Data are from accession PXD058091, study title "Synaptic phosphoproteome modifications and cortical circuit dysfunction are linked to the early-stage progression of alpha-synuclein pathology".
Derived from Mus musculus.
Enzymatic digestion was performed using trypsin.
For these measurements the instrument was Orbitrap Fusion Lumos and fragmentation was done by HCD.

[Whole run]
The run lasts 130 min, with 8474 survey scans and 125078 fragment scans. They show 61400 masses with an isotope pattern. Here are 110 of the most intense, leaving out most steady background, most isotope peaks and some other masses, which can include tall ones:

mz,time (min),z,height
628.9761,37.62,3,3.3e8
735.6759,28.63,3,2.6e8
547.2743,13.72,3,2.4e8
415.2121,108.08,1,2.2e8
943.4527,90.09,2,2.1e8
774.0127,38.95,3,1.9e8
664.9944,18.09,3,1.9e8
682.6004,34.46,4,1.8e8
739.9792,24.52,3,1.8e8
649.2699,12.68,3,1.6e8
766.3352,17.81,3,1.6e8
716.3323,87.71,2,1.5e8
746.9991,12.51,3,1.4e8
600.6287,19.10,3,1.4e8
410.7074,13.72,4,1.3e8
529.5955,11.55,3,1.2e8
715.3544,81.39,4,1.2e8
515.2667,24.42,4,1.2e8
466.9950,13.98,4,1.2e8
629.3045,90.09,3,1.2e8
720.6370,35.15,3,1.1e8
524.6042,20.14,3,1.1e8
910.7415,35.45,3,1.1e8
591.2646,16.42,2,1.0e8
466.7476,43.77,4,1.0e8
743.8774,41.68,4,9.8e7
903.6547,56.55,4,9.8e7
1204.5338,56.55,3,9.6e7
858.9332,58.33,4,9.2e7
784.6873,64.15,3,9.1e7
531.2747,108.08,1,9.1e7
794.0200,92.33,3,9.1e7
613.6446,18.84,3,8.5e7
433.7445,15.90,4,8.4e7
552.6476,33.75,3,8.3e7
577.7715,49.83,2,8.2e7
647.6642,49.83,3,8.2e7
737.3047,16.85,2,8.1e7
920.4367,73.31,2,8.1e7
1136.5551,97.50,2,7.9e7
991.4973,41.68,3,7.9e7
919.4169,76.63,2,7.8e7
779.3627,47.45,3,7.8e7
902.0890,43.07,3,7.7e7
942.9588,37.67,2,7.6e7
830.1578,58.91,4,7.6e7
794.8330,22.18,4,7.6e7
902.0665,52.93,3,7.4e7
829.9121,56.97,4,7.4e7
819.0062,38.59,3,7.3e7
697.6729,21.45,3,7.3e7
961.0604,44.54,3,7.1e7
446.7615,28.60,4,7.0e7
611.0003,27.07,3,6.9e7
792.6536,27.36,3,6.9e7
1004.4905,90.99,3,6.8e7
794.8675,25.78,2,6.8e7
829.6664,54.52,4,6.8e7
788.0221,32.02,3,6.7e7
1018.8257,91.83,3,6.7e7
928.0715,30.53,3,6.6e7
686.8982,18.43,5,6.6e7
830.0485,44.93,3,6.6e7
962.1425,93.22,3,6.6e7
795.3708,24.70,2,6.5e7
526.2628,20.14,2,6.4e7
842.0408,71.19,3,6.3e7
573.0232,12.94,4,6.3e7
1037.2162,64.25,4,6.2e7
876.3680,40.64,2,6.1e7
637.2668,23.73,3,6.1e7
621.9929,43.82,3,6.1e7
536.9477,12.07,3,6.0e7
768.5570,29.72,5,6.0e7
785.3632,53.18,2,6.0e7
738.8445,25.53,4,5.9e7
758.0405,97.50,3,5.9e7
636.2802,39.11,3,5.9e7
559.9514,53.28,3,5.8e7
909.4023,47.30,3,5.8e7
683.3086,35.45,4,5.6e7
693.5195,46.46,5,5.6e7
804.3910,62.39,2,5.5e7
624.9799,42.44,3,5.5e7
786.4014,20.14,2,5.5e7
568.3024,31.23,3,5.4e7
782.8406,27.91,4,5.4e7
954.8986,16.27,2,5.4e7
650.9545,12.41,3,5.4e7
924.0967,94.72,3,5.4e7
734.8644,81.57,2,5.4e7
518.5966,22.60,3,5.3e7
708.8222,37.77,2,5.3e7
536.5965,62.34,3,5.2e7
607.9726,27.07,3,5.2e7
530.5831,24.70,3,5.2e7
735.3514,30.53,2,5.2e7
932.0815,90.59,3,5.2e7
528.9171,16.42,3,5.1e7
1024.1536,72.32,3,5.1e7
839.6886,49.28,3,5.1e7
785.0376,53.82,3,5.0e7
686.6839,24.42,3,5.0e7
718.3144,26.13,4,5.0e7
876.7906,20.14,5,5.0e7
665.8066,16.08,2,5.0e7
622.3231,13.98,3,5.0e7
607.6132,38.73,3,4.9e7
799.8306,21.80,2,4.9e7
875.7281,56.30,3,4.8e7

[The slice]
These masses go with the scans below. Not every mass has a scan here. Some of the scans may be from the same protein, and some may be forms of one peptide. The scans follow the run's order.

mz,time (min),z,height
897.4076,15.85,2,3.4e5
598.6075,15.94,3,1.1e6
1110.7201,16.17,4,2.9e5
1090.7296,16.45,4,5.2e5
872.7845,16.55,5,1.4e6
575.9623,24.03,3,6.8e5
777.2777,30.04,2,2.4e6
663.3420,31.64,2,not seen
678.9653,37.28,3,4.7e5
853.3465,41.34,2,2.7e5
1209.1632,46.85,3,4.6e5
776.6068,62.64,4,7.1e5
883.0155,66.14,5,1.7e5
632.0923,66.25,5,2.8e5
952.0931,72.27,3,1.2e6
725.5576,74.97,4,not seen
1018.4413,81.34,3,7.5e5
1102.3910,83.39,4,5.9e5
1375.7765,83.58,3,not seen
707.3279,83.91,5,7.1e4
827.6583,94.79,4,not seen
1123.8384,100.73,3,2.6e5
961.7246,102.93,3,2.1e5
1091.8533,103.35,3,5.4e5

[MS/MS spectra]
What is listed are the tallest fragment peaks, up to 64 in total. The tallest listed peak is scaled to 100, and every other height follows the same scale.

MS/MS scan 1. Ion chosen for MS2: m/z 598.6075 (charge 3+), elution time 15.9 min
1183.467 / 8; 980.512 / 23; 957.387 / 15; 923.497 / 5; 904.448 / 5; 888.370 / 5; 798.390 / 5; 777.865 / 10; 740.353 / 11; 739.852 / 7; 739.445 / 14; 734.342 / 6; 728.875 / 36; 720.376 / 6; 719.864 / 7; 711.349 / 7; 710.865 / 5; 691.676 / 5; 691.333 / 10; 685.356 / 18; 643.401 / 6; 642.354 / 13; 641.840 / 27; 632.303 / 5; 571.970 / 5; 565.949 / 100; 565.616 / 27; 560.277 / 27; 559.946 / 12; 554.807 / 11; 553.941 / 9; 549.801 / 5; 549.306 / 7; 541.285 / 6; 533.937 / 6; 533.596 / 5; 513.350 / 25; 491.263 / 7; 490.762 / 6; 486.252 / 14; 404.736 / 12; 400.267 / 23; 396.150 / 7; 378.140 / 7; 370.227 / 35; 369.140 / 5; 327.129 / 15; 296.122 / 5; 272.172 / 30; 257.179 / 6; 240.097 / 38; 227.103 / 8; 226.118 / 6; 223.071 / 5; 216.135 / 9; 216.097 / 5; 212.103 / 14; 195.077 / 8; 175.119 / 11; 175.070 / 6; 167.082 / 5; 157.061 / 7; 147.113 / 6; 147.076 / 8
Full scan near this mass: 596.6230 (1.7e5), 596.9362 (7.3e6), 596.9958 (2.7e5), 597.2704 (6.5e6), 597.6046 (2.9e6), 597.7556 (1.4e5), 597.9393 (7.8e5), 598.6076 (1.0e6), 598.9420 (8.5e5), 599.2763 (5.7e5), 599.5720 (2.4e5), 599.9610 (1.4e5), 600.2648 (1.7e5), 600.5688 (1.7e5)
Proposed peptide: [Gln->pyro-Glu]-QQSSSSKGDS[Phospho]PELKPR
Estimated probability: 99%
Matched peaks: 147.076 = internal SS-CO; 157.061 = internal SS-H2O; 175.070 = internal SS; 175.119 = y1; 212.103 = a2; 216.097 = internal QS; 216.135 = internal SK; 223.071 = b2-NH3; 227.103 = internal PE; 240.097 = b2; 257.179 = y4²⁺; 272.172 = y2; 327.129 = b3; 370.227 = y6²⁺; 396.150 = b4-H2O; 400.267 = y3; 404.736 = y7-H3PO4²⁺; 490.762 = y9-H3PO4²⁺; 491.263 = y9-H3PO4²⁺ isotope; 513.350 = y4; 554.807 = y10-H3PO4²⁺; 565.949 = p-H3PO4³⁺; 641.840 = y12-H3PO4²⁺; 685.356 = y13-H3PO4²⁺; 728.875 = y14-H3PO4²⁺; 734.342 = y13²⁺; 739.445 = y6; 777.865 = y14²⁺; 888.370 = b9; 923.497 = y8-H3PO4; 957.387 = b10-H3PO4; 980.512 = y9-H3PO4

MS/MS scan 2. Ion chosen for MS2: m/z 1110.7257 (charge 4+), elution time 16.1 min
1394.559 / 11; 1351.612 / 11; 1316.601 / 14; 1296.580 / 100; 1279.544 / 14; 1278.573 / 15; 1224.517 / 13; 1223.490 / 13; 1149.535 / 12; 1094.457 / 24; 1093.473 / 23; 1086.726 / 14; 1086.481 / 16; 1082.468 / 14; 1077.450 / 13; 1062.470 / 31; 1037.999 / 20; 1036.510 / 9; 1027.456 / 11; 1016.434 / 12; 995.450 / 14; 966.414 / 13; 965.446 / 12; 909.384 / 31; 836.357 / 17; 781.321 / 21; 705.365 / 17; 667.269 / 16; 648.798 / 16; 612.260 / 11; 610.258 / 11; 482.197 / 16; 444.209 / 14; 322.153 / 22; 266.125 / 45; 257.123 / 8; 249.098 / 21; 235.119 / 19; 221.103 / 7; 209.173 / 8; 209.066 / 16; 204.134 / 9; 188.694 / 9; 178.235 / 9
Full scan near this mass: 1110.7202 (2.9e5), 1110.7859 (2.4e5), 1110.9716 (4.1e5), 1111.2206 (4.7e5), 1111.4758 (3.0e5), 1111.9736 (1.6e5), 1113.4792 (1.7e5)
Proposed peptide: HQSEQGNQGQESDSEAEGEDKAAGS[Phospho]KEHIPHTEQQDQEGK
Estimated probability: 75%
Not ruled out: HQSEQGNQGQESDS[Phospho]EAEGEDKAAGSKEHIPHTEQQDQEGK - 10%; HQSEQGNQGQES[Phospho]DSEAEGEDKAAGSKEHIPHTEQQDQEGK - 5%
Matched peaks (first sequence): 204.134 = y2; 235.119 = internal PH; 249.098 = b2-NH3; 257.123 = internal QQ; 266.125 = b2; 444.209 = y4-NH3; 482.197 = b4; 610.258 = b5; 612.260 = b11²⁺; 648.798 = y11²⁺; 667.269 = b6; 781.321 = b7; 909.384 = b8; 965.446 = y17-H3PO4²⁺; 966.414 = b9; 1036.510 = y19-H3PO4²⁺; 1062.470 = y9; 1077.450 = b10-NH3; 1094.457 = b10; 1149.535 = y20²⁺; 1223.490 = b11; 1278.573 = y11-H2O; 1279.544 = y11-NH3; 1296.580 = y11

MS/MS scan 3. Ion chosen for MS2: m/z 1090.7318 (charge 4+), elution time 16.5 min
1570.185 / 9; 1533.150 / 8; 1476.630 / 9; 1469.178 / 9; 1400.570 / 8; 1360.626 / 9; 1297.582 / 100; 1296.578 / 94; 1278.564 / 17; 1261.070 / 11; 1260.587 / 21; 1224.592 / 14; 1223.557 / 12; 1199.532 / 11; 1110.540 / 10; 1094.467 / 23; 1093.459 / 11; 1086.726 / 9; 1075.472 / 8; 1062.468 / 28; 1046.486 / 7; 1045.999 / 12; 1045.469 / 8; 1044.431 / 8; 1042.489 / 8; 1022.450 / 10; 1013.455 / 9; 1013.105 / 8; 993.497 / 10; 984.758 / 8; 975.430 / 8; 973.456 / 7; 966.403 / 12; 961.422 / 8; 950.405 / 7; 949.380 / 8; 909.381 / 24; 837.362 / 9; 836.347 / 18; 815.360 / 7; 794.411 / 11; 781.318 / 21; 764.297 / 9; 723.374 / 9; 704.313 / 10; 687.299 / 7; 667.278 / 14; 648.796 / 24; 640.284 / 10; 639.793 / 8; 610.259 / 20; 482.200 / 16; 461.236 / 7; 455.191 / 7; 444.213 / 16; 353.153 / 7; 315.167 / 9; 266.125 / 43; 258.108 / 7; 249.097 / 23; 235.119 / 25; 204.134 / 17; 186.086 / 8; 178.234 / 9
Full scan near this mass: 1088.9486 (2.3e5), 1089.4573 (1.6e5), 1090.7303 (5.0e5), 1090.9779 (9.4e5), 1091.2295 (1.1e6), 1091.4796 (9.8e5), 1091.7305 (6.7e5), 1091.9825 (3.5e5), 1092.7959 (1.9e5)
Proposed peptide: HQSEQGNQGQESDSEAEGEDKAAGSKEHIPHTEQQDQEGK
Estimated probability: 90%
Matched peaks: 186.086 = internal QG; 204.134 = y2; 235.119 = internal PH; 249.097 = b2-NH3; 258.108 = internal EQ; 266.125 = b2; 315.167 = y3-H2O; 353.153 = b3; 444.213 = y4-NH3; 455.191 = b8²⁺; 461.236 = y4; 482.200 = b4; 610.259 = b5; 639.793 = y11-H2O²⁺; 640.284 = y11-NH3²⁺; 648.796 = y11²⁺; 667.278 = b6; 687.299 = y6-NH3; 704.313 = y6; 764.297 = b7-NH3; 781.318 = b7; 815.360 = y7-NH3; 909.381 = b8; 949.380 = b9-NH3; 961.422 = y8; 966.403 = b9; 1062.468 = y9; 1094.467 = b10; 1199.532 = y10; 1278.564 = y11-H2O; 1296.578 = y11; 1297.582 = y11 isotope

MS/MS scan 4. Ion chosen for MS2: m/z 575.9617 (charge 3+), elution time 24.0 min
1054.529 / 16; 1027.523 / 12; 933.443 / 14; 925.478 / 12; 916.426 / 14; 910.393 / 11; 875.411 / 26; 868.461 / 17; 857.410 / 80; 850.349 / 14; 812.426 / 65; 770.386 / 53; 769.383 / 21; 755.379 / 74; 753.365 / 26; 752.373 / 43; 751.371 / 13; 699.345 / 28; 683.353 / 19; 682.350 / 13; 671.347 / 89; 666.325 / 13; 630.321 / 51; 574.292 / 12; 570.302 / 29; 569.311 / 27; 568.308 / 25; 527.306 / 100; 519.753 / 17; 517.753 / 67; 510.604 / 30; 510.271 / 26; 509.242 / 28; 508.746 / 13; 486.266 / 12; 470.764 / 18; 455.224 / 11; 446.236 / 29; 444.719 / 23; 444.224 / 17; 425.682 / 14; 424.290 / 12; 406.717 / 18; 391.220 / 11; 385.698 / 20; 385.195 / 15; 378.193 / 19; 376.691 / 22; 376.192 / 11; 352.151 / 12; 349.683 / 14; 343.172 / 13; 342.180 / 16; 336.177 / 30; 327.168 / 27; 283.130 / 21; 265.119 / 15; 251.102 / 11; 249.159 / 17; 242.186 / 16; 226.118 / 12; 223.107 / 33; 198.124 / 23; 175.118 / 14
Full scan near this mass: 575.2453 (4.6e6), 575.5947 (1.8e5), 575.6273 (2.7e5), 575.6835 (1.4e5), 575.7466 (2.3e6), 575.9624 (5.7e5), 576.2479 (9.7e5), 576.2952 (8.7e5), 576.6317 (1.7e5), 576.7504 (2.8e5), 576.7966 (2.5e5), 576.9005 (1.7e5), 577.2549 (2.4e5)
Proposed peptide: RADLNQGIGEPQSPSR at M+1
Estimated probability: 90%
Matched peaks: 175.118 = y1; 327.168 = y6-H2O²⁺; 336.177 = y6²⁺; 342.180 = y3-NH3; 343.172 = b3; 349.683 = b6²⁺; 378.193 = b7²⁺; 446.236 = y4; 570.302 = b5; 574.292 = y5; 671.347 = y6; 755.379 = b7; 857.410 = y8; 868.461 = b8; 925.478 = b9; 1027.523 = y10; 1054.529 = b10

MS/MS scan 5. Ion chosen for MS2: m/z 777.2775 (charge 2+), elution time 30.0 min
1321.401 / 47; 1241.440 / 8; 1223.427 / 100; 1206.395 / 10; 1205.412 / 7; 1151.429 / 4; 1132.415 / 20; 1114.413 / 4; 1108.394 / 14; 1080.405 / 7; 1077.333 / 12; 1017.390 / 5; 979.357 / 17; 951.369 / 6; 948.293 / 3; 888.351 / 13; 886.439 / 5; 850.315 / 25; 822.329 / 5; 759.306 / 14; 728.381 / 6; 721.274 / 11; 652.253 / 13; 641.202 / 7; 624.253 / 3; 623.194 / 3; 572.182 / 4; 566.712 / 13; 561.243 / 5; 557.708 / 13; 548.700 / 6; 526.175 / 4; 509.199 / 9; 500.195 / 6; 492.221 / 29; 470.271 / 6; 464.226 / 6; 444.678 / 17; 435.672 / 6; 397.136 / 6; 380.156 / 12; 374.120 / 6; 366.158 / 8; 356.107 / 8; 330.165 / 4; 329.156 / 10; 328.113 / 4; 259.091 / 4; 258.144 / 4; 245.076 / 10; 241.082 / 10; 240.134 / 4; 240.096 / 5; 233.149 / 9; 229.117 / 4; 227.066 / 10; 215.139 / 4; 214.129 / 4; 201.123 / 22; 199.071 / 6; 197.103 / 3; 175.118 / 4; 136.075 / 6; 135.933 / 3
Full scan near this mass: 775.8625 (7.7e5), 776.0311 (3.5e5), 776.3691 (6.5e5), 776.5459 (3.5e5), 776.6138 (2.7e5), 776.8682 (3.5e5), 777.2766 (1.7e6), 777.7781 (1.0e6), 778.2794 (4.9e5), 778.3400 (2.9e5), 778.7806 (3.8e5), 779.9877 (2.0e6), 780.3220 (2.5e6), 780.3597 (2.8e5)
Proposed peptide: GRDYC[Carbamidomethyl]S[Phospho]EEEDIT
Estimated probability: 99%
Matched peaks: 136.075 = immonium Y; 197.103 = b2-NH3; 201.123 = internal DI-CO; 214.129 = b2; 215.139 = y2-H2O; 227.066 = internal ED-H2O; 229.117 = internal DI; 233.149 = y2; 241.082 = internal EE-H2O; 245.076 = internal ED; 259.091 = internal EE; 329.156 = b3; 330.165 = y3-H2O; 356.107 = internal EED-H2O; 374.120 = internal EED; 464.226 = a4; 492.221 = b4; 624.253 = a5; 652.253 = b5; 721.274 = b6-H3PO4; 850.315 = b7-H3PO4; 948.293 = b7; 979.357 = b8-H3PO4; 1077.333 = b8; 1108.394 = b9-H3PO4; 1223.427 = b10-H3PO4; 1321.401 = b10

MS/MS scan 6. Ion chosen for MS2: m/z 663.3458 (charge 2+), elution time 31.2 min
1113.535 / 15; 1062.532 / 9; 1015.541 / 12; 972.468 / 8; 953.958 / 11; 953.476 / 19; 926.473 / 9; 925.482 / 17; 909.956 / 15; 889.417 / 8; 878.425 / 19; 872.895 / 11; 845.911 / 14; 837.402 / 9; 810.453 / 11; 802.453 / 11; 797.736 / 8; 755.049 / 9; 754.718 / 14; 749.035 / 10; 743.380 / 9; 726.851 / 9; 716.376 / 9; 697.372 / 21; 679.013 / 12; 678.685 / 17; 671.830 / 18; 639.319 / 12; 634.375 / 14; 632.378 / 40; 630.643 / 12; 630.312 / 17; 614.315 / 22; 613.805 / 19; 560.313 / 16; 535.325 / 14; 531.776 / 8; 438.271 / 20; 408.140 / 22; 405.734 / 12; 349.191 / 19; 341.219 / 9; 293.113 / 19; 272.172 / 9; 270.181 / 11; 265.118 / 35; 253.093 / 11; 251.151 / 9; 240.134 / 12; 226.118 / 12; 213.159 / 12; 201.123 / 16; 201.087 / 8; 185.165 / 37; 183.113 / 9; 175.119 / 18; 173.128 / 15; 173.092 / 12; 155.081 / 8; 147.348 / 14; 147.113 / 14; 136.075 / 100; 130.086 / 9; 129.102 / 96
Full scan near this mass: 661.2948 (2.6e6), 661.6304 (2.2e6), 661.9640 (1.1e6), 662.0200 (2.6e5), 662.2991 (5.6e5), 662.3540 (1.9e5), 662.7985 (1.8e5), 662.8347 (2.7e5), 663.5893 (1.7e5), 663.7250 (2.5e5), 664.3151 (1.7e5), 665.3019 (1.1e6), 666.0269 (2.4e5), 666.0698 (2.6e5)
Proposed peptide: LVGAT[Phospho]ATPPPPPK
Estimated probability: 65%
Not ruled out: LVGATAT[Phospho]PPPPPK - 30%
Matched peaks (first sequence): 129.102 = y1-H2O; 130.086 = y1-NH3; 147.113 = y1; 185.165 = a2; 213.159 = b2; 270.181 = b3; 341.219 = b4; 438.271 = y4; 535.325 = y5; 632.378 = y6; 1113.535 = y11

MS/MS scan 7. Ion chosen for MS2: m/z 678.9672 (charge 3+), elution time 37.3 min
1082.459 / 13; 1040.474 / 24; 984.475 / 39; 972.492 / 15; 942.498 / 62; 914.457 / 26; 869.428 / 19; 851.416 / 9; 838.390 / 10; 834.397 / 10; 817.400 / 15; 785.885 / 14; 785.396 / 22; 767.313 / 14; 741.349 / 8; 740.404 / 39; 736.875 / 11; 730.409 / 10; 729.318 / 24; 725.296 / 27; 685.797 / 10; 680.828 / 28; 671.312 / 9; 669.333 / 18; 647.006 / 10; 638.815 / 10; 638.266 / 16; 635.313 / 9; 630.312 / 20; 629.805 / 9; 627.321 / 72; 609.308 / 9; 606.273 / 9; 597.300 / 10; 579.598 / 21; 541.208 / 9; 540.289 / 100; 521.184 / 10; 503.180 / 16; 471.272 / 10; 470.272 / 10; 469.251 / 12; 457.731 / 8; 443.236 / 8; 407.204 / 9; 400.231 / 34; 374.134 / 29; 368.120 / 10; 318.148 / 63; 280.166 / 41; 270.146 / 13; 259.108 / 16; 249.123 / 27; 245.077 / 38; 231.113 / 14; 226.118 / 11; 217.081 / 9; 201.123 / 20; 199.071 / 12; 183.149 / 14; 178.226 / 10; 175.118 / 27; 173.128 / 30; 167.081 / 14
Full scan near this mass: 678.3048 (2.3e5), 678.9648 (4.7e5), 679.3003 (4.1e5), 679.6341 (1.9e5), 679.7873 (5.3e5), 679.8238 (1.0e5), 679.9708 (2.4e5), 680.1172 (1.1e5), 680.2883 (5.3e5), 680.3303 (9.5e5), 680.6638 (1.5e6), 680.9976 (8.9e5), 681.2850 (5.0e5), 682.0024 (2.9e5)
Proposed peptide: SLS[Phospho]PLSGTTDTKAES[Phospho]PAGR
Estimated probability: 90%
Matched peaks: 173.128 = a2; 175.118 = y1; 201.123 = b2; 270.146 = b3-H3PO4; 368.120 = b3; 400.231 = y4; 469.251 = y5-H3PO4; 669.333 = y7-H3PO4; 685.797 = y13²⁺; 729.318 = y14²⁺; 736.875 = y15-H3PO4²⁺; 767.313 = y7; 785.396 = y16-H3PO4²⁺; 834.397 = y16²⁺

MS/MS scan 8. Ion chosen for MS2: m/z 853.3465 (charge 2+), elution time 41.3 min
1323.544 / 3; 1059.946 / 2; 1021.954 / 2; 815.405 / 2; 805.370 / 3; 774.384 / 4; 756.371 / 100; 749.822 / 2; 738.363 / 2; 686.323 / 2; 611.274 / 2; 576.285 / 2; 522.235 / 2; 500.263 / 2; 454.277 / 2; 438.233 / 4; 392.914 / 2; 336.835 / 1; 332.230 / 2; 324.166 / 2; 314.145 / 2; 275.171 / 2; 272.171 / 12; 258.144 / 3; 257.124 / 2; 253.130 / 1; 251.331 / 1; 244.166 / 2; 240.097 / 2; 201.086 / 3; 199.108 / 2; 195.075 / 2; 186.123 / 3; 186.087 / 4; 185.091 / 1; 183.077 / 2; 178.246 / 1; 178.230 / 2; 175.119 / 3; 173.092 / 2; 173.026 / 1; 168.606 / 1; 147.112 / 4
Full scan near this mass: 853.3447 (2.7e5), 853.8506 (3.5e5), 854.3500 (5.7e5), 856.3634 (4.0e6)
Proposed peptide: unidentified

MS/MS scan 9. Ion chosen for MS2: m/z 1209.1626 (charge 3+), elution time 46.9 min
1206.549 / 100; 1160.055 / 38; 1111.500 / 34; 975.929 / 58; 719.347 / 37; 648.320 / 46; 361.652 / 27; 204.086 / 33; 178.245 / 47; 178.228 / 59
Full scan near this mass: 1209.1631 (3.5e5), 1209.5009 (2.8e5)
Proposed peptide: TNDSTEQNVSDGT[Phospho]PMPDSYPTTPSSTDAPTSESK at M+1
Estimated probability: 15%
Not ruled out: TNDSTEQNVSDGTPMPDSY[Phospho]PTTPSSTDAPTSESK at M+1 - 10%; TNDSTEQNVSDGTPMPDS[Phospho]YPTTPSSTDAPTSESK at M+1 - 5%; TNDSTEQNVS[Phospho]DGTPMPDSYPTTPSSTDAPTSESK at M+1 - 5%
Matched peaks (first sequence): 648.320 = y6; 719.347 = y7; 975.929 = y19-NH3²⁺; 1206.549 = y12

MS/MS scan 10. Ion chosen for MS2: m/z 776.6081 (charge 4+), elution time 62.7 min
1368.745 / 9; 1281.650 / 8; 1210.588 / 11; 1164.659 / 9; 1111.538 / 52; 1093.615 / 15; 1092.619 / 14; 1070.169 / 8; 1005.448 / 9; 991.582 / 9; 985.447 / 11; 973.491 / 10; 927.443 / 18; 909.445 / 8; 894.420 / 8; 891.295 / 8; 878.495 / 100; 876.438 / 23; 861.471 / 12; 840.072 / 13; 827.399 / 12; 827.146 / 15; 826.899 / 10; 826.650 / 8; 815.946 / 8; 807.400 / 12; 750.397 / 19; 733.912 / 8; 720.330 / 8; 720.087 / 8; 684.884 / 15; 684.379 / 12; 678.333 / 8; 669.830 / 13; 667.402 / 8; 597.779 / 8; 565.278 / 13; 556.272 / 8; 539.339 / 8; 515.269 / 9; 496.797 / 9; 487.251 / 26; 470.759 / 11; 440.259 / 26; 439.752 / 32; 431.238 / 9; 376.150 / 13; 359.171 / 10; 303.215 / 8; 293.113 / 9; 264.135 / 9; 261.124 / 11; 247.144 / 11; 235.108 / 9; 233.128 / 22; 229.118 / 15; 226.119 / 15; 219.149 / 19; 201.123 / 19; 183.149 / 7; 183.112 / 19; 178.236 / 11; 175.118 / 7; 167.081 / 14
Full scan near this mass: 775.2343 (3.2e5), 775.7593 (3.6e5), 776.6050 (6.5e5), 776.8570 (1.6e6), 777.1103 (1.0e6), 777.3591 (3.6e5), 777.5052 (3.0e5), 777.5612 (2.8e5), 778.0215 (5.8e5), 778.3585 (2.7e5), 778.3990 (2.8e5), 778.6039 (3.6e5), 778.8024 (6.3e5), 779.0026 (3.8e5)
Proposed peptide: LDPY[Phospho]DSSEDDKEYVGFATLPNQVHRK
Estimated probability: 40%
Not ruled out: LDPYDS[Phospho]SEDDKEYVGFATLPNQVHRK - 20%; LDPYDSS[Phospho]EDDKEYVGFATLPNQVHRK - 20%; LDPYDSSEDDKEY[Phospho]VGFATLPNQVHRK - 15%
Matched peaks (first sequence): 201.123 = a2; 229.118 = b2; 303.215 = y2; 431.238 = y7-NH3²⁺; 439.752 = y7²⁺; 539.339 = y4; 667.402 = y5; 684.379 = y12²⁺; 684.884 = y12²⁺ isotope; 733.912 = y13²⁺; 807.400 = y21³⁺; 861.471 = y7-NH3; 878.495 = y7; 991.582 = y8; 1092.619 = y9; 1093.615 = y9 isotope; 1210.588 = y21²⁺

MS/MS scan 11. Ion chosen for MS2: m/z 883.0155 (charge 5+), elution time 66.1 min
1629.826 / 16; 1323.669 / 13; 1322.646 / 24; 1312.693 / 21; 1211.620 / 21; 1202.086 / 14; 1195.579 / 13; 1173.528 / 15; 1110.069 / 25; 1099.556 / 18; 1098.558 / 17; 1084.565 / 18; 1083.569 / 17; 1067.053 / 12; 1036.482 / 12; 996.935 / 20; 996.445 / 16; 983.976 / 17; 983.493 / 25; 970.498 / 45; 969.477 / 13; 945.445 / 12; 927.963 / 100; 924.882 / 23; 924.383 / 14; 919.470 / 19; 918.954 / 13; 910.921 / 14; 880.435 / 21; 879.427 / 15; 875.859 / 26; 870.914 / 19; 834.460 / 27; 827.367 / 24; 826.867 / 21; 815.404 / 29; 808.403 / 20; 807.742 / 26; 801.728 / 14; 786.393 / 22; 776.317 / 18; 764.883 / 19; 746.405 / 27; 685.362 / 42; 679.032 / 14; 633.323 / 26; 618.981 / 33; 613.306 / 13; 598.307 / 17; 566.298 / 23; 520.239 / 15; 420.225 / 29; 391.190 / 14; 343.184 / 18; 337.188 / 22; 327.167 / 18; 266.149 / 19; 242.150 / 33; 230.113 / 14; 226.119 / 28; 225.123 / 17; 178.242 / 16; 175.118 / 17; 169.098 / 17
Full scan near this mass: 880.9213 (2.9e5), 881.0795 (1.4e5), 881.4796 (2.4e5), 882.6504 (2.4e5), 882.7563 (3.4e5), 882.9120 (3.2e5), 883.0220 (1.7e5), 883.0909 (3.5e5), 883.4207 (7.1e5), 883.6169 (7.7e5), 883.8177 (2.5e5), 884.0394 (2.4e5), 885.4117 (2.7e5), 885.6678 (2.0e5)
Proposed peptide: LQPEQGS[Phospho]PKKC[Carbamidomethyl]EAEEAEPPAATQPQTSETQISHLLESER
Estimated probability: 80%
Not ruled out: LQPEQGSPKKC[Carbamidomethyl]EAEEAEPPAAT[Phospho]QPQTSETQISHLLESER - 10%
Matched peaks (first sequence): 175.118 = y1; 225.123 = b2-NH3; 242.150 = b2; 266.149 = internal PPA; 327.167 = internal TQP; 337.188 = internal PPAA; 391.190 = y3; 520.239 = y4; 618.981 = y16³⁺; 633.323 = y5; 746.405 = y6; 764.883 = y13²⁺; 815.404 = y14²⁺; 870.914 = y15-NH3²⁺; 879.427 = y15²⁺; 918.954 = y16-H2O²⁺; 927.963 = y16²⁺; 970.498 = y8; 983.493 = y17-NH3²⁺; 1083.569 = y9; 1084.565 = y9 isotope; 1202.086 = y22-NH3²⁺; 1211.620 = y10; 1312.693 = y11; 1629.826 = y14

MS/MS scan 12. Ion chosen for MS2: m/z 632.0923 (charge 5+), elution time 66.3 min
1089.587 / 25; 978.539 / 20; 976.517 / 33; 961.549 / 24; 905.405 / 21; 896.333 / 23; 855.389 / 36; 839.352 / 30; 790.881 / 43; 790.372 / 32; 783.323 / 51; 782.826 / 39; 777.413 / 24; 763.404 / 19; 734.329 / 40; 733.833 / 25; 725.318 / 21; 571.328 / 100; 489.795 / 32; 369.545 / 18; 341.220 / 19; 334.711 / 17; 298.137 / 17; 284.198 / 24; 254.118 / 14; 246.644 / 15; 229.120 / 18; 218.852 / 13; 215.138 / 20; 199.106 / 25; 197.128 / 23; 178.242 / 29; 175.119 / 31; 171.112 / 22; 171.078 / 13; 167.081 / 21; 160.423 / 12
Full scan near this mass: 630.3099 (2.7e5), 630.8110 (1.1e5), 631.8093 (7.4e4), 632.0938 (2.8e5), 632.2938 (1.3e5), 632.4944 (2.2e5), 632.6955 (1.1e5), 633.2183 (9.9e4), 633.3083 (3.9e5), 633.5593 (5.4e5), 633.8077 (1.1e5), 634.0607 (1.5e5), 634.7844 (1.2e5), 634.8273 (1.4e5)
Proposed peptide: LGLAVIHGEAQC[Carbamidomethyl]TELDMDDGRHS[Phospho]PPMVK
Estimated probability: 90%
Matched peaks: 171.112 = b2; 284.198 = b3; 341.220 = internal GLAV; 571.328 = y5; 725.318 = y12²⁺; 733.833 = y13-H3PO4²⁺; 734.329 = y13-H3PO4²⁺ isotope; 777.413 = y7-H3PO4; 782.826 = y13²⁺; 783.323 = y13²⁺ isotope; 790.372 = y14-H3PO4²⁺; 839.352 = y14²⁺; 905.405 = y16-H3PO4²⁺; 961.549 = b10; 1089.587 = b11

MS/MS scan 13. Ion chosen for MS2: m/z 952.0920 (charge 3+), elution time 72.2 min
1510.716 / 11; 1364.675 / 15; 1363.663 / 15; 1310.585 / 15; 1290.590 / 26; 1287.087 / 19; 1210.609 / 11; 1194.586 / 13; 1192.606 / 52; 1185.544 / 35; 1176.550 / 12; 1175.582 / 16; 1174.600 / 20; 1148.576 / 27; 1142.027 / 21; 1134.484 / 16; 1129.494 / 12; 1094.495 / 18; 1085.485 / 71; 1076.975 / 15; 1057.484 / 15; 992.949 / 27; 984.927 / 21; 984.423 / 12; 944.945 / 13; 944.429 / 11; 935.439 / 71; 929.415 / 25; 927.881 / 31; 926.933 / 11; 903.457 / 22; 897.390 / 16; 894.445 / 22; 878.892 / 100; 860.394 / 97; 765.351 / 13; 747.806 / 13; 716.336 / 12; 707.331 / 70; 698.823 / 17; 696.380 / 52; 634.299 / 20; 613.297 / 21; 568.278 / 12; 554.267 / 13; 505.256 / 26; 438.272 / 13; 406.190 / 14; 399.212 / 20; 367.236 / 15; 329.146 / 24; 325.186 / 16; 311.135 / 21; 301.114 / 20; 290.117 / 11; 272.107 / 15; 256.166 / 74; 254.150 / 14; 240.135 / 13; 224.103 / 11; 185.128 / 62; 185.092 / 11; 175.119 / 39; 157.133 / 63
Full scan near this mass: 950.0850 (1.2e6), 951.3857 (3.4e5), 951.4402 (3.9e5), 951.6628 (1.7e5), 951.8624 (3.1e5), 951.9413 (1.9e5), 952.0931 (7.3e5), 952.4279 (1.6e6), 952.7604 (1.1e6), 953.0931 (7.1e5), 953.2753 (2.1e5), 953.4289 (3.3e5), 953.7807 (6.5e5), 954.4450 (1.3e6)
Proposed peptide: AIAMSLGQDIPMDQRAES[Phospho]PEEVAC[Carbamidomethyl]R
Estimated probability: 99%
Matched peaks: 157.133 = a2; 175.119 = y1; 185.128 = b2; 256.166 = b3; 272.107 = internal AMS-H2O; 290.117 = internal AMS; 301.114 = internal GQD; 406.190 = y3; 505.256 = y4; 634.299 = y5; 707.331 = y12-H3PO4²⁺; 747.806 = y12-NH3²⁺; 860.394 = y7; 878.892 = y15-H3PO4²⁺; 927.881 = y15²⁺; 929.415 = y8-H3PO4; 935.439 = y16-H3PO4²⁺; 984.423 = y16²⁺; 984.927 = y16²⁺ isotope; 992.949 = y17-H3PO4²⁺; 1085.485 = y19-H3PO4²⁺; 1129.494 = y10-H3PO4; 1134.484 = y19²⁺; 1142.027 = y20-H3PO4²⁺; 1185.544 = y21-H3PO4²⁺

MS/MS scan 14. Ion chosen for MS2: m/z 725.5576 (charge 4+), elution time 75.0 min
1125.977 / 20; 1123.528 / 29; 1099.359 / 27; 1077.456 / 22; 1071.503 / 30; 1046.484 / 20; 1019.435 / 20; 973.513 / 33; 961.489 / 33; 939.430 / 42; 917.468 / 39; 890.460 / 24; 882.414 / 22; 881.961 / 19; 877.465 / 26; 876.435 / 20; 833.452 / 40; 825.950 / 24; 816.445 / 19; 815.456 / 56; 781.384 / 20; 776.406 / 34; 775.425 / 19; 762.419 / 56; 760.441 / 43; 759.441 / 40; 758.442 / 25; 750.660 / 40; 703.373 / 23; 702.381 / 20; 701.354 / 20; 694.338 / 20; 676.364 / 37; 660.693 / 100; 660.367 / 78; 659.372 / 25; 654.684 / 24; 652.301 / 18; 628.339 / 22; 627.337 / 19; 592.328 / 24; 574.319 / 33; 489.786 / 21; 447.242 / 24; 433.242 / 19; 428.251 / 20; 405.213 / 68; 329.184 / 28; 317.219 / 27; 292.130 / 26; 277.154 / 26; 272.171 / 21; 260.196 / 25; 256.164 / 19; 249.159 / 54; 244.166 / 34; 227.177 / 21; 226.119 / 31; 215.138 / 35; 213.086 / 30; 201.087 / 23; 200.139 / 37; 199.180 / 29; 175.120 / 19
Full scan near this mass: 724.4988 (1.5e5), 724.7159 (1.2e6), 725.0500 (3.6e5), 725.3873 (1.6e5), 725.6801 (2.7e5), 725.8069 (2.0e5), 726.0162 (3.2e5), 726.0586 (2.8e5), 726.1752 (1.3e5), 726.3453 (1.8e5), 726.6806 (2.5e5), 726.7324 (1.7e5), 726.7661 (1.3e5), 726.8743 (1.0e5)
Proposed peptide: IYQFPDC[Carbamidomethyl]DS[Phospho]DEDEDFKLQDQALK
Estimated probability: 90%
Matched peaks: 249.159 = a2; 260.196 = y2; 277.154 = b2; 405.213 = b3; 574.319 = y5; 702.381 = y6; 815.456 = y7; 939.430 = y16-H3PO4²⁺; 1019.435 = y17-H3PO4²⁺

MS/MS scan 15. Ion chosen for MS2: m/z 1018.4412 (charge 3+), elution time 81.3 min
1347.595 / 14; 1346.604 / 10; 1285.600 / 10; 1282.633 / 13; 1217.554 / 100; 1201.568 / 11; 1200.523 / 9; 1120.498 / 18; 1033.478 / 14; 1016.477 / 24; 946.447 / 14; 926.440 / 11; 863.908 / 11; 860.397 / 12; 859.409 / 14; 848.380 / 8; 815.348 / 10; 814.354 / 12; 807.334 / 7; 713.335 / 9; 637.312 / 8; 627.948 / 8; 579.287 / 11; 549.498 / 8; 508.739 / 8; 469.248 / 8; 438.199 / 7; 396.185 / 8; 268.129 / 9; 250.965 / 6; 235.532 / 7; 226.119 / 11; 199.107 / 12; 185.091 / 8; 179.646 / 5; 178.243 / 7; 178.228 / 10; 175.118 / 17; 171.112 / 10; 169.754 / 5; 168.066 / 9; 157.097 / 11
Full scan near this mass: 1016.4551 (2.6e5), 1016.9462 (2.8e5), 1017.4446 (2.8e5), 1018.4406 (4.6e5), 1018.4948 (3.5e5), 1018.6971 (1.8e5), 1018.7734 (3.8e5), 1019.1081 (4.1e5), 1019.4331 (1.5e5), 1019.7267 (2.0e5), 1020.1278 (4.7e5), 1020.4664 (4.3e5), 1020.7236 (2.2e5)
Proposed peptide: AIGSGESETPPST[Phospho]PTSQEPSSSGGFEFFR
Estimated probability: 25%
Not ruled out: AIGSGESET[Phospho]PPSTPTSQEPSSSGGFEFFR - 20%; AIGSGESETPPS[Phospho]TPTSQEPSSSGGFEFFR - 10%; AIGSGESETPPSTPTS[Phospho]QEPSSSGGFEFFR - 10%
Matched peaks (first sequence): 157.097 = internal PS-CO; 171.112 = internal IG; 175.118 = y1; 185.091 = internal PS; 199.107 = internal TP; 469.248 = y3; 814.354 = b9-H2O; 859.409 = y7; 946.447 = y8; 1033.478 = y9; 1120.498 = y10; 1200.523 = y11-NH3; 1217.554 = y11; 1346.604 = y12; 1347.595 = y12 isotope

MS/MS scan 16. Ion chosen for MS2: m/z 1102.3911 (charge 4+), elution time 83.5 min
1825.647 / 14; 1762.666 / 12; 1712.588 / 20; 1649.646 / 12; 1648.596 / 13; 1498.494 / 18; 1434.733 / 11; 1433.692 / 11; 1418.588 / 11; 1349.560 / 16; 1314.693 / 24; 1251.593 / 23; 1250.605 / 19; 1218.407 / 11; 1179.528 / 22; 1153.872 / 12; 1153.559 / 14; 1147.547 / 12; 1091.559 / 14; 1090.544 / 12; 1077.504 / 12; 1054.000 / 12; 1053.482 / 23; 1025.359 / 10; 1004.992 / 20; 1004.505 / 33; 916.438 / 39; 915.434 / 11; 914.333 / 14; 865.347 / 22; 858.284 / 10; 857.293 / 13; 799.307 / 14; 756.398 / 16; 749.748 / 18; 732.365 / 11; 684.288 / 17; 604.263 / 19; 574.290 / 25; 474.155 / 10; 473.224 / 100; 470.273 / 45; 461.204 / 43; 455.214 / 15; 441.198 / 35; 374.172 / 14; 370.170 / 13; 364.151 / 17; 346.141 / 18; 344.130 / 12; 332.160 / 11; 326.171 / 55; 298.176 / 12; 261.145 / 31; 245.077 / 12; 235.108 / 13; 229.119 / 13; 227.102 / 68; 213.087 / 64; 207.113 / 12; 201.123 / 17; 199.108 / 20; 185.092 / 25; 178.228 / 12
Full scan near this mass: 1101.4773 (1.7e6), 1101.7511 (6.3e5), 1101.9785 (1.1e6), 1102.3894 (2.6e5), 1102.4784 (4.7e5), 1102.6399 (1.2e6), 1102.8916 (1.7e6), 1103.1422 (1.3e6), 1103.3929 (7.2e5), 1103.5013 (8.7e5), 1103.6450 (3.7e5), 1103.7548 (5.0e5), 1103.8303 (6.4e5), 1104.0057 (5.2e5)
Proposed peptide: FSEMMDHM[Oxidation]GGDEDVDLPEVDGADDDS[Phospho]QDS[Phospho]DDEKMPDLE
Estimated probability: 45%
Not ruled out: FSEMM[Oxidation]DHMGGDEDVDLPEVDGADDDS[Phospho]QDS[Phospho]DDEKMPDLE - 30%; FSEM[Oxidation]MDHMGGDEDVDLPEVDGADDDS[Phospho]QDS[Phospho]DDEKMPDLE - 15%
Matched peaks (first sequence): 207.113 = a2; 235.108 = b2; 261.145 = y2; 326.171 = internal DLP; 344.130 = internal MPD; 346.141 = b3-H2O; 364.151 = b3; 441.198 = internal PEVD; 455.214 = y4-H2O; 473.224 = y4; 604.263 = y5; 732.365 = y6; 749.748 = b13²⁺; 1025.359 = b8; 1498.494 = b13; 1648.596 = b15-CH4SO; 1712.588 = b15

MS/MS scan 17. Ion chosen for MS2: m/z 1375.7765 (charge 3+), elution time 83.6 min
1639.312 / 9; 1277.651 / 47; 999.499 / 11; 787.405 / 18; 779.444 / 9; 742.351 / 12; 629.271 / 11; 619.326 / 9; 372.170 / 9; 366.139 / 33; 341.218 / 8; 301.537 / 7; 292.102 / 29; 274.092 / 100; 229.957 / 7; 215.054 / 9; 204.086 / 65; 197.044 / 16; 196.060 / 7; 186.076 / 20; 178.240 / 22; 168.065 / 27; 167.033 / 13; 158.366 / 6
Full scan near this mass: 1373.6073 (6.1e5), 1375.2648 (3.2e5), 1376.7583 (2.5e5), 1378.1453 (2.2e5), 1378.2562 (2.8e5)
Proposed peptide: no peptide assigned

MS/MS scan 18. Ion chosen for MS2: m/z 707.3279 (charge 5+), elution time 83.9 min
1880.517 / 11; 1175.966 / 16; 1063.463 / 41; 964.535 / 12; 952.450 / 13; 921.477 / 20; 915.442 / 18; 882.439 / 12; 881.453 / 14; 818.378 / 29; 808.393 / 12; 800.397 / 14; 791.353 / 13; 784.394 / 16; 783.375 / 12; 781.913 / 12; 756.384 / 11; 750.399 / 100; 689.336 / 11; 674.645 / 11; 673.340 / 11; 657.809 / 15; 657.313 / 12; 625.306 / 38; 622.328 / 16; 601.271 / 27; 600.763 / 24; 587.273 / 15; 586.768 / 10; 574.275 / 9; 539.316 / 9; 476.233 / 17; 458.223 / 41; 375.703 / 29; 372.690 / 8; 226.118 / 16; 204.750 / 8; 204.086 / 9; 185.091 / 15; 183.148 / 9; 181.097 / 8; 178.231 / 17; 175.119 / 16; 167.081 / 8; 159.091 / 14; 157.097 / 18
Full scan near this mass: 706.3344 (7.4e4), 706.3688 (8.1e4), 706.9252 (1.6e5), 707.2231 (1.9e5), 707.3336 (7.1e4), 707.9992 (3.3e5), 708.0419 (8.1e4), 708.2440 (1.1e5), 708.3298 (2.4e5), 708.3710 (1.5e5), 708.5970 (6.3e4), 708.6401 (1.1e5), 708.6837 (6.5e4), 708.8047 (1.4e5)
Proposed peptide: SPWGKLDPYDSSEDDKEY[Phospho]VGFATLPNQVHR at M+2
Estimated probability: 20%
Not ruled out: SPWGKLDPYDSS[Phospho]EDDKEYVGFATLPNQVHR at M+2 - 15%; SPWGKLDPYDS[Phospho]SEDDKEYVGFATLPNQVHR at M+2 - 15%; SPWGKLDPY[Phospho]DSSEDDKEYVGFATLPNQVHR at M+2 - 10%
Matched peaks (first sequence): 157.097 = a2; 159.091 = immonium W; 167.081 = b2-H2O; 175.119 = y1; 185.091 = b2; 375.703 = y6²⁺; 750.399 = y6; 784.394 = b7; 791.353 = y20³⁺; 881.453 = b8; 964.535 = y8

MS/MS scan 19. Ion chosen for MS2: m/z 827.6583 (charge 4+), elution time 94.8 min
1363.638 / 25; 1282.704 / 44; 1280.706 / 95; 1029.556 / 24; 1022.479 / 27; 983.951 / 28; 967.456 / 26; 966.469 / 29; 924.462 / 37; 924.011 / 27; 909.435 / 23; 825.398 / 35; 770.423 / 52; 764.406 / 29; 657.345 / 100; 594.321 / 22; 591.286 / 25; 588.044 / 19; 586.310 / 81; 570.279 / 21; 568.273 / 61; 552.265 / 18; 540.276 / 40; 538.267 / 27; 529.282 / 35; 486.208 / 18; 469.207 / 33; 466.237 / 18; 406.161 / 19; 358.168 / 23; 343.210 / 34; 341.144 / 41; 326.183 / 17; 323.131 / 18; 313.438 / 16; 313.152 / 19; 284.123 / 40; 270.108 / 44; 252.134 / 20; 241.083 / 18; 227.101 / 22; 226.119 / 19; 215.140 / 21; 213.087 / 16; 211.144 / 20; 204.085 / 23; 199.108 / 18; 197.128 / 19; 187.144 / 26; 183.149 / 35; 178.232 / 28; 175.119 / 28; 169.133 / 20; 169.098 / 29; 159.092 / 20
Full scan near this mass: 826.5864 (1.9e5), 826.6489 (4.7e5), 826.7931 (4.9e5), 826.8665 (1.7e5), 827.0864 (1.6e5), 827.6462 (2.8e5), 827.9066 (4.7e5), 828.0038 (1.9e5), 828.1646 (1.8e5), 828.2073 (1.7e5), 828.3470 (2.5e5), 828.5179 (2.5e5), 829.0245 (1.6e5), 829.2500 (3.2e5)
Proposed peptide: TLDGEAGS[Phospho]PVGPDALPADGQVPATQLLAGWPAR
Estimated probability: 85%
Not ruled out: T[Phospho]LDGEAGSPVGPDALPADGQVPATQLLAGWPAR - 5%
Matched peaks (first sequence): 159.092 = immonium W; 175.119 = y1; 187.144 = a2; 197.128 = b2-H2O; 215.140 = b2; 270.108 = internal GPD; 284.123 = internal PDA; 326.183 = y3-NH3; 341.144 = internal GPDA; 343.210 = y3; 469.207 = internal PADGQ; 529.282 = y4; 568.273 = internal PADGQV; 586.310 = y5; 657.345 = y6; 770.423 = y7; 909.435 = b10-H3PO4; 966.469 = b11-H3PO4; 1280.706 = y12

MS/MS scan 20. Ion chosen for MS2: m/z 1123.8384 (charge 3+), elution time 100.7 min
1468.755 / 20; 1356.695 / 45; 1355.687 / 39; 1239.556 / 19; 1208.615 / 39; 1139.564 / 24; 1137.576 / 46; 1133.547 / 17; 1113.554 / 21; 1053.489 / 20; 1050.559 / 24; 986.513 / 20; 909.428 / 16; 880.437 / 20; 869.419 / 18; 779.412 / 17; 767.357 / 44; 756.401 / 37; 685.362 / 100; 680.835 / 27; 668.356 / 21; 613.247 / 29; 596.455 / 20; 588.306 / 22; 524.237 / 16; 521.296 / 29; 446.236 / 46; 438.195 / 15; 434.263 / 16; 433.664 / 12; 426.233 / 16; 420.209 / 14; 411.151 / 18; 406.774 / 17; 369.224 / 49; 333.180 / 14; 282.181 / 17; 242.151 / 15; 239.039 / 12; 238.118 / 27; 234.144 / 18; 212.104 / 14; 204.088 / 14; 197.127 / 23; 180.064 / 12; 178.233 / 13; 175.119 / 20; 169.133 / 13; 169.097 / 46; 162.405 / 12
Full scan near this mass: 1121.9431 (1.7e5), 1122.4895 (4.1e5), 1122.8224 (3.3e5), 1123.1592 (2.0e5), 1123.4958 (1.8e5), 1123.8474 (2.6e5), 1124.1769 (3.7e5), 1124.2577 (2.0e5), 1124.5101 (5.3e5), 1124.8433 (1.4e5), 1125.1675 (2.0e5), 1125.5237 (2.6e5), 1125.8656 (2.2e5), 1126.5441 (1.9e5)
Proposed peptide: TTTS[Phospho]EELEDM[Oxidation]LESGNPAIFASGIIMDSSISK
Estimated probability: 30%
Not ruled out: T[Phospho]TTSEELEDM[Oxidation]LESGNPAIFASGIIMDSSISK - 20%; TT[Phospho]TSEELEDM[Oxidation]LESGNPAIFASGIIMDSSISK - 15%; TTT[Phospho]SEELEDM[Oxidation]LESGNPAIFASGIIMDSSISK - 15%
Matched peaks (first sequence): 234.144 = y2; 282.181 = internal PAI; 434.263 = y4; 521.296 = y5; 767.357 = y7; 880.437 = y8; 1050.559 = y10; 1133.547 = y22-H2O²⁺; 1137.576 = y11; 1208.615 = y12; 1355.687 = y13; 1356.695 = y13 isotope; 1468.755 = y14

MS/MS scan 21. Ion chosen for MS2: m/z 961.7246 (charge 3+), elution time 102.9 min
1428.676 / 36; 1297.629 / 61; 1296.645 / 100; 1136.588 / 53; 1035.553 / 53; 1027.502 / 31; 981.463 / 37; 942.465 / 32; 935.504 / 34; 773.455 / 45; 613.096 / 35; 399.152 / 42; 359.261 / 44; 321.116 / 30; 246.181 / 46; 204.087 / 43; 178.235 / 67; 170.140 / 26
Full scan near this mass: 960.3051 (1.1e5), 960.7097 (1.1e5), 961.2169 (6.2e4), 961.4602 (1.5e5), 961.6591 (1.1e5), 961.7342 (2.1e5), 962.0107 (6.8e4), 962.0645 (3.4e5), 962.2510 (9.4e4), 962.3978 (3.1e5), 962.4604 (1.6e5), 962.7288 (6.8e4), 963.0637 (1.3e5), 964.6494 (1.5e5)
Proposed peptide: [Gln->pyro-Glu]-QAC[Carbamidomethyl]S[Phospho]PC[Carbamidomethyl]SSQSSSSGIC[Carbamidomethyl]TDFWDLLVK
Estimated probability: 50%
Not ruled out: [Gln->pyro-Glu]-QAC[Carbamidomethyl]SPC[Carbamidomethyl]SSQSSS[Phospho]SGIC[Carbamidomethyl]TDFWDLLVK - 5%; [Gln->pyro-Glu]-QAC[Carbamidomethyl]SPC[Carbamidomethyl]SSQSSSS[Phospho]GIC[Carbamidomethyl]TDFWDLLVK - 5%; [Gln->pyro-Glu]-QAC[Carbamidomethyl]SPC[Carbamidomethyl]SSQS[Phospho]SSSGIC[Carbamidomethyl]TDFWDLLVK - 5%
Matched peaks (first sequence): 246.181 = y2; 359.261 = y3; 773.455 = y6; 1035.553 = y8; 1136.588 = y9; 1296.645 = y10

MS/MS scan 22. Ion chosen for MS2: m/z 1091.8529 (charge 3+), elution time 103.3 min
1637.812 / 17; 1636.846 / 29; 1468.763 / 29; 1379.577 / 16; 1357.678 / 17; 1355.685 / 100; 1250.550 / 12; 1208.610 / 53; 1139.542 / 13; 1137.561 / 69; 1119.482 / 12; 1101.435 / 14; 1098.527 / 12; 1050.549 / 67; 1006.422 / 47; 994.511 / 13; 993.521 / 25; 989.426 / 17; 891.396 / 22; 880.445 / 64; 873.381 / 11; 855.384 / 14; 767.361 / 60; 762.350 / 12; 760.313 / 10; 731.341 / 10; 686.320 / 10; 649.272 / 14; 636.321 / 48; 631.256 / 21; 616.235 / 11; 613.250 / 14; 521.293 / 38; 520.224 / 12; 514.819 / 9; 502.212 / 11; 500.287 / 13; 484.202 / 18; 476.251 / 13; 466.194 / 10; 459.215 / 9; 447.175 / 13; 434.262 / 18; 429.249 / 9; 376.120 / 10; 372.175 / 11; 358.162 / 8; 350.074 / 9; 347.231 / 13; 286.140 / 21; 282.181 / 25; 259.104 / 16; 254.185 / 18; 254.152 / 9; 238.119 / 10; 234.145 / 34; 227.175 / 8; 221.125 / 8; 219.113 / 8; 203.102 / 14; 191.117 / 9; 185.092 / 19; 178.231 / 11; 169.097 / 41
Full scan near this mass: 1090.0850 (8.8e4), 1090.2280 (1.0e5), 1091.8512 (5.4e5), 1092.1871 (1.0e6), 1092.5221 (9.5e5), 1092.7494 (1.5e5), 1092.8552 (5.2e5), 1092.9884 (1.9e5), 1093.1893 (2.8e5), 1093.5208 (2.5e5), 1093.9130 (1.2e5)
Proposed peptide: TTTSEELEDMLESGNPAIFASGIIMDSSISK
Estimated probability: 99%
Matched peaks: 169.097 = internal PA; 185.092 = b2-H2O; 191.117 = internal FA-CO; 203.102 = b2; 219.113 = internal FA; 227.175 = internal II; 234.145 = y2; 259.104 = internal SGN; 282.181 = internal PAI; 286.140 = b3-H2O; 347.231 = y3; 358.162 = internal LED; 372.175 = internal EEL; 429.249 = internal PAIF; 434.262 = y4; 447.175 = internal TSEE; 500.287 = internal PAIFA; 502.212 = b5-H2O; 520.224 = b5; 521.293 = y5; 631.256 = b6-H2O; 636.321 = y6; 649.272 = b6; 762.350 = b7; 767.361 = y7; 873.381 = b8-H2O; 880.445 = y8; 891.396 = b8; 993.521 = y9; 1006.422 = b9; 1050.549 = y10; 1208.610 = y12; 1250.550 = b11; 1355.685 = y13; 1379.577 = b12; 1468.763 = y14; 1636.846 = y16

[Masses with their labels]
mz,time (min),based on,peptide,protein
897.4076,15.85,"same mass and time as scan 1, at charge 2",[Gln->pyro-Glu]-QQSSSSKGDS[Phospho]PELKPR,Dab2ip
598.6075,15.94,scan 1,[Gln->pyro-Glu]-QQSSSSKGDS[Phospho]PELKPR,Dab2ip
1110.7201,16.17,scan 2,HQSEQGNQGQESDSEAEGEDKAAGS[Phospho]KEHIPHTEQQDQEGK (site uncertain),Sparcl1
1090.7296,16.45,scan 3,HQSEQGNQGQESDSEAEGEDKAAGSKEHIPHTEQQDQEGK,Sparcl1
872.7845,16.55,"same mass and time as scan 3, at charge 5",HQSEQGNQGQESDSEAEGEDKAAGSKEHIPHTEQQDQEGK,Sparcl1
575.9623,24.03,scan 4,RADLNQGIGEPQSPSR at M+1,Efhd2
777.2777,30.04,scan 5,GRDYC[Carbamidomethyl]S[Phospho]EEEDIT,Uncharacterized protein C1orf21 homolog (Q8K207)
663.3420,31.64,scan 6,LVGAT[Phospho]ATPPPPPK (site uncertain),Fyttd1
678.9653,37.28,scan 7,SLS[Phospho]PLSGTTDTKAES[Phospho]PAGR,Acin1
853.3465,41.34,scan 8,no label,-
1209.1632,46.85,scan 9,TNDSTEQNVSDGT[Phospho]PMPDSYPTTPSSTDAPTSESK at M+1 (only a guess),"Huwe1, if the peptide is right"
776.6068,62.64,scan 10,LDPY[Phospho]DSSEDDKEYVGFATLPNQVHRK (site uncertain),Septin4
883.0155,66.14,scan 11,LQPEQGS[Phospho]PKKC[Carbamidomethyl]EAEEAEPPAATQPQTSETQISHLLESER (site uncertain),Acin1
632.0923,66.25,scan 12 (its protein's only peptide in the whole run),LGLAVIHGEAQC[Carbamidomethyl]TELDMDDGRHS[Phospho]PPMVK,Prpsap1 (rests on one peptide)
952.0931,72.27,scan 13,AIAMSLGQDIPMDQRAES[Phospho]PEEVAC[Carbamidomethyl]R,Huwe1
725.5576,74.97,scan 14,IYQFPDC[Carbamidomethyl]DS[Phospho]DEDEDFKLQDQALK,Septin4
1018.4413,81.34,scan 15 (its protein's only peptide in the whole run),AIGSGESETPPST[Phospho]PTSQEPSSSGGFEFFR (only a guess),"Ric1, if the peptide is right (rests on one peptide)"
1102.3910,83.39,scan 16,FSEMMDHM[Oxidation]GGDEDVDLPEVDGADDDS[Phospho]QDS[Phospho]DDEKMPDLE (site uncertain),Ptges3
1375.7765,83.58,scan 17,no label,-
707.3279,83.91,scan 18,SPWGKLDPYDSSEDDKEY[Phospho]VGFATLPNQVHR at M+2 (only a guess),"Septin4, if the peptide is right"
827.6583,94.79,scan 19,TLDGEAGS[Phospho]PVGPDALPADGQVPATQLLAGWPAR (site uncertain),Dab2ip
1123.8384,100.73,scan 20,TTTS[Phospho]EELEDM[Oxidation]LESGNPAIFASGIIMDSSISK (only a guess),"Stx1a, if the peptide is right"
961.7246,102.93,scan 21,[Gln->pyro-Glu]-QAC[Carbamidomethyl]S[Phospho]PC[Carbamidomethyl]SSQSSSSGIC[Carbamidomethyl]TDFWDLLVK (uncertain),"Huwe1, if the peptide is right"
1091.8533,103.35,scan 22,TTTSEELEDMLESGNPAIFASGIIMDSSISK,Stx1a

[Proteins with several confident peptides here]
- Scans 1 and 19: 2 peptides of Disabled homolog 2-interacting protein (Dab2ip, Q3UHC7). These scans cover residues 756-788 and 969-984 of its 1189 residues.
- Scans 7 and 11: 2 peptides of Apoptotic chromatin condensation inducer in the nucleus (Acin1, Q9JIX8). These scans cover residues 477-495 and 723-761 of its 1338 residues.
- Scans 10 and 14: 2 peptides of Septin-4 (Septin4, P28661). These scans cover residues 112-137 and 317-339 of its 478 residues. Scan 18 may belong here too.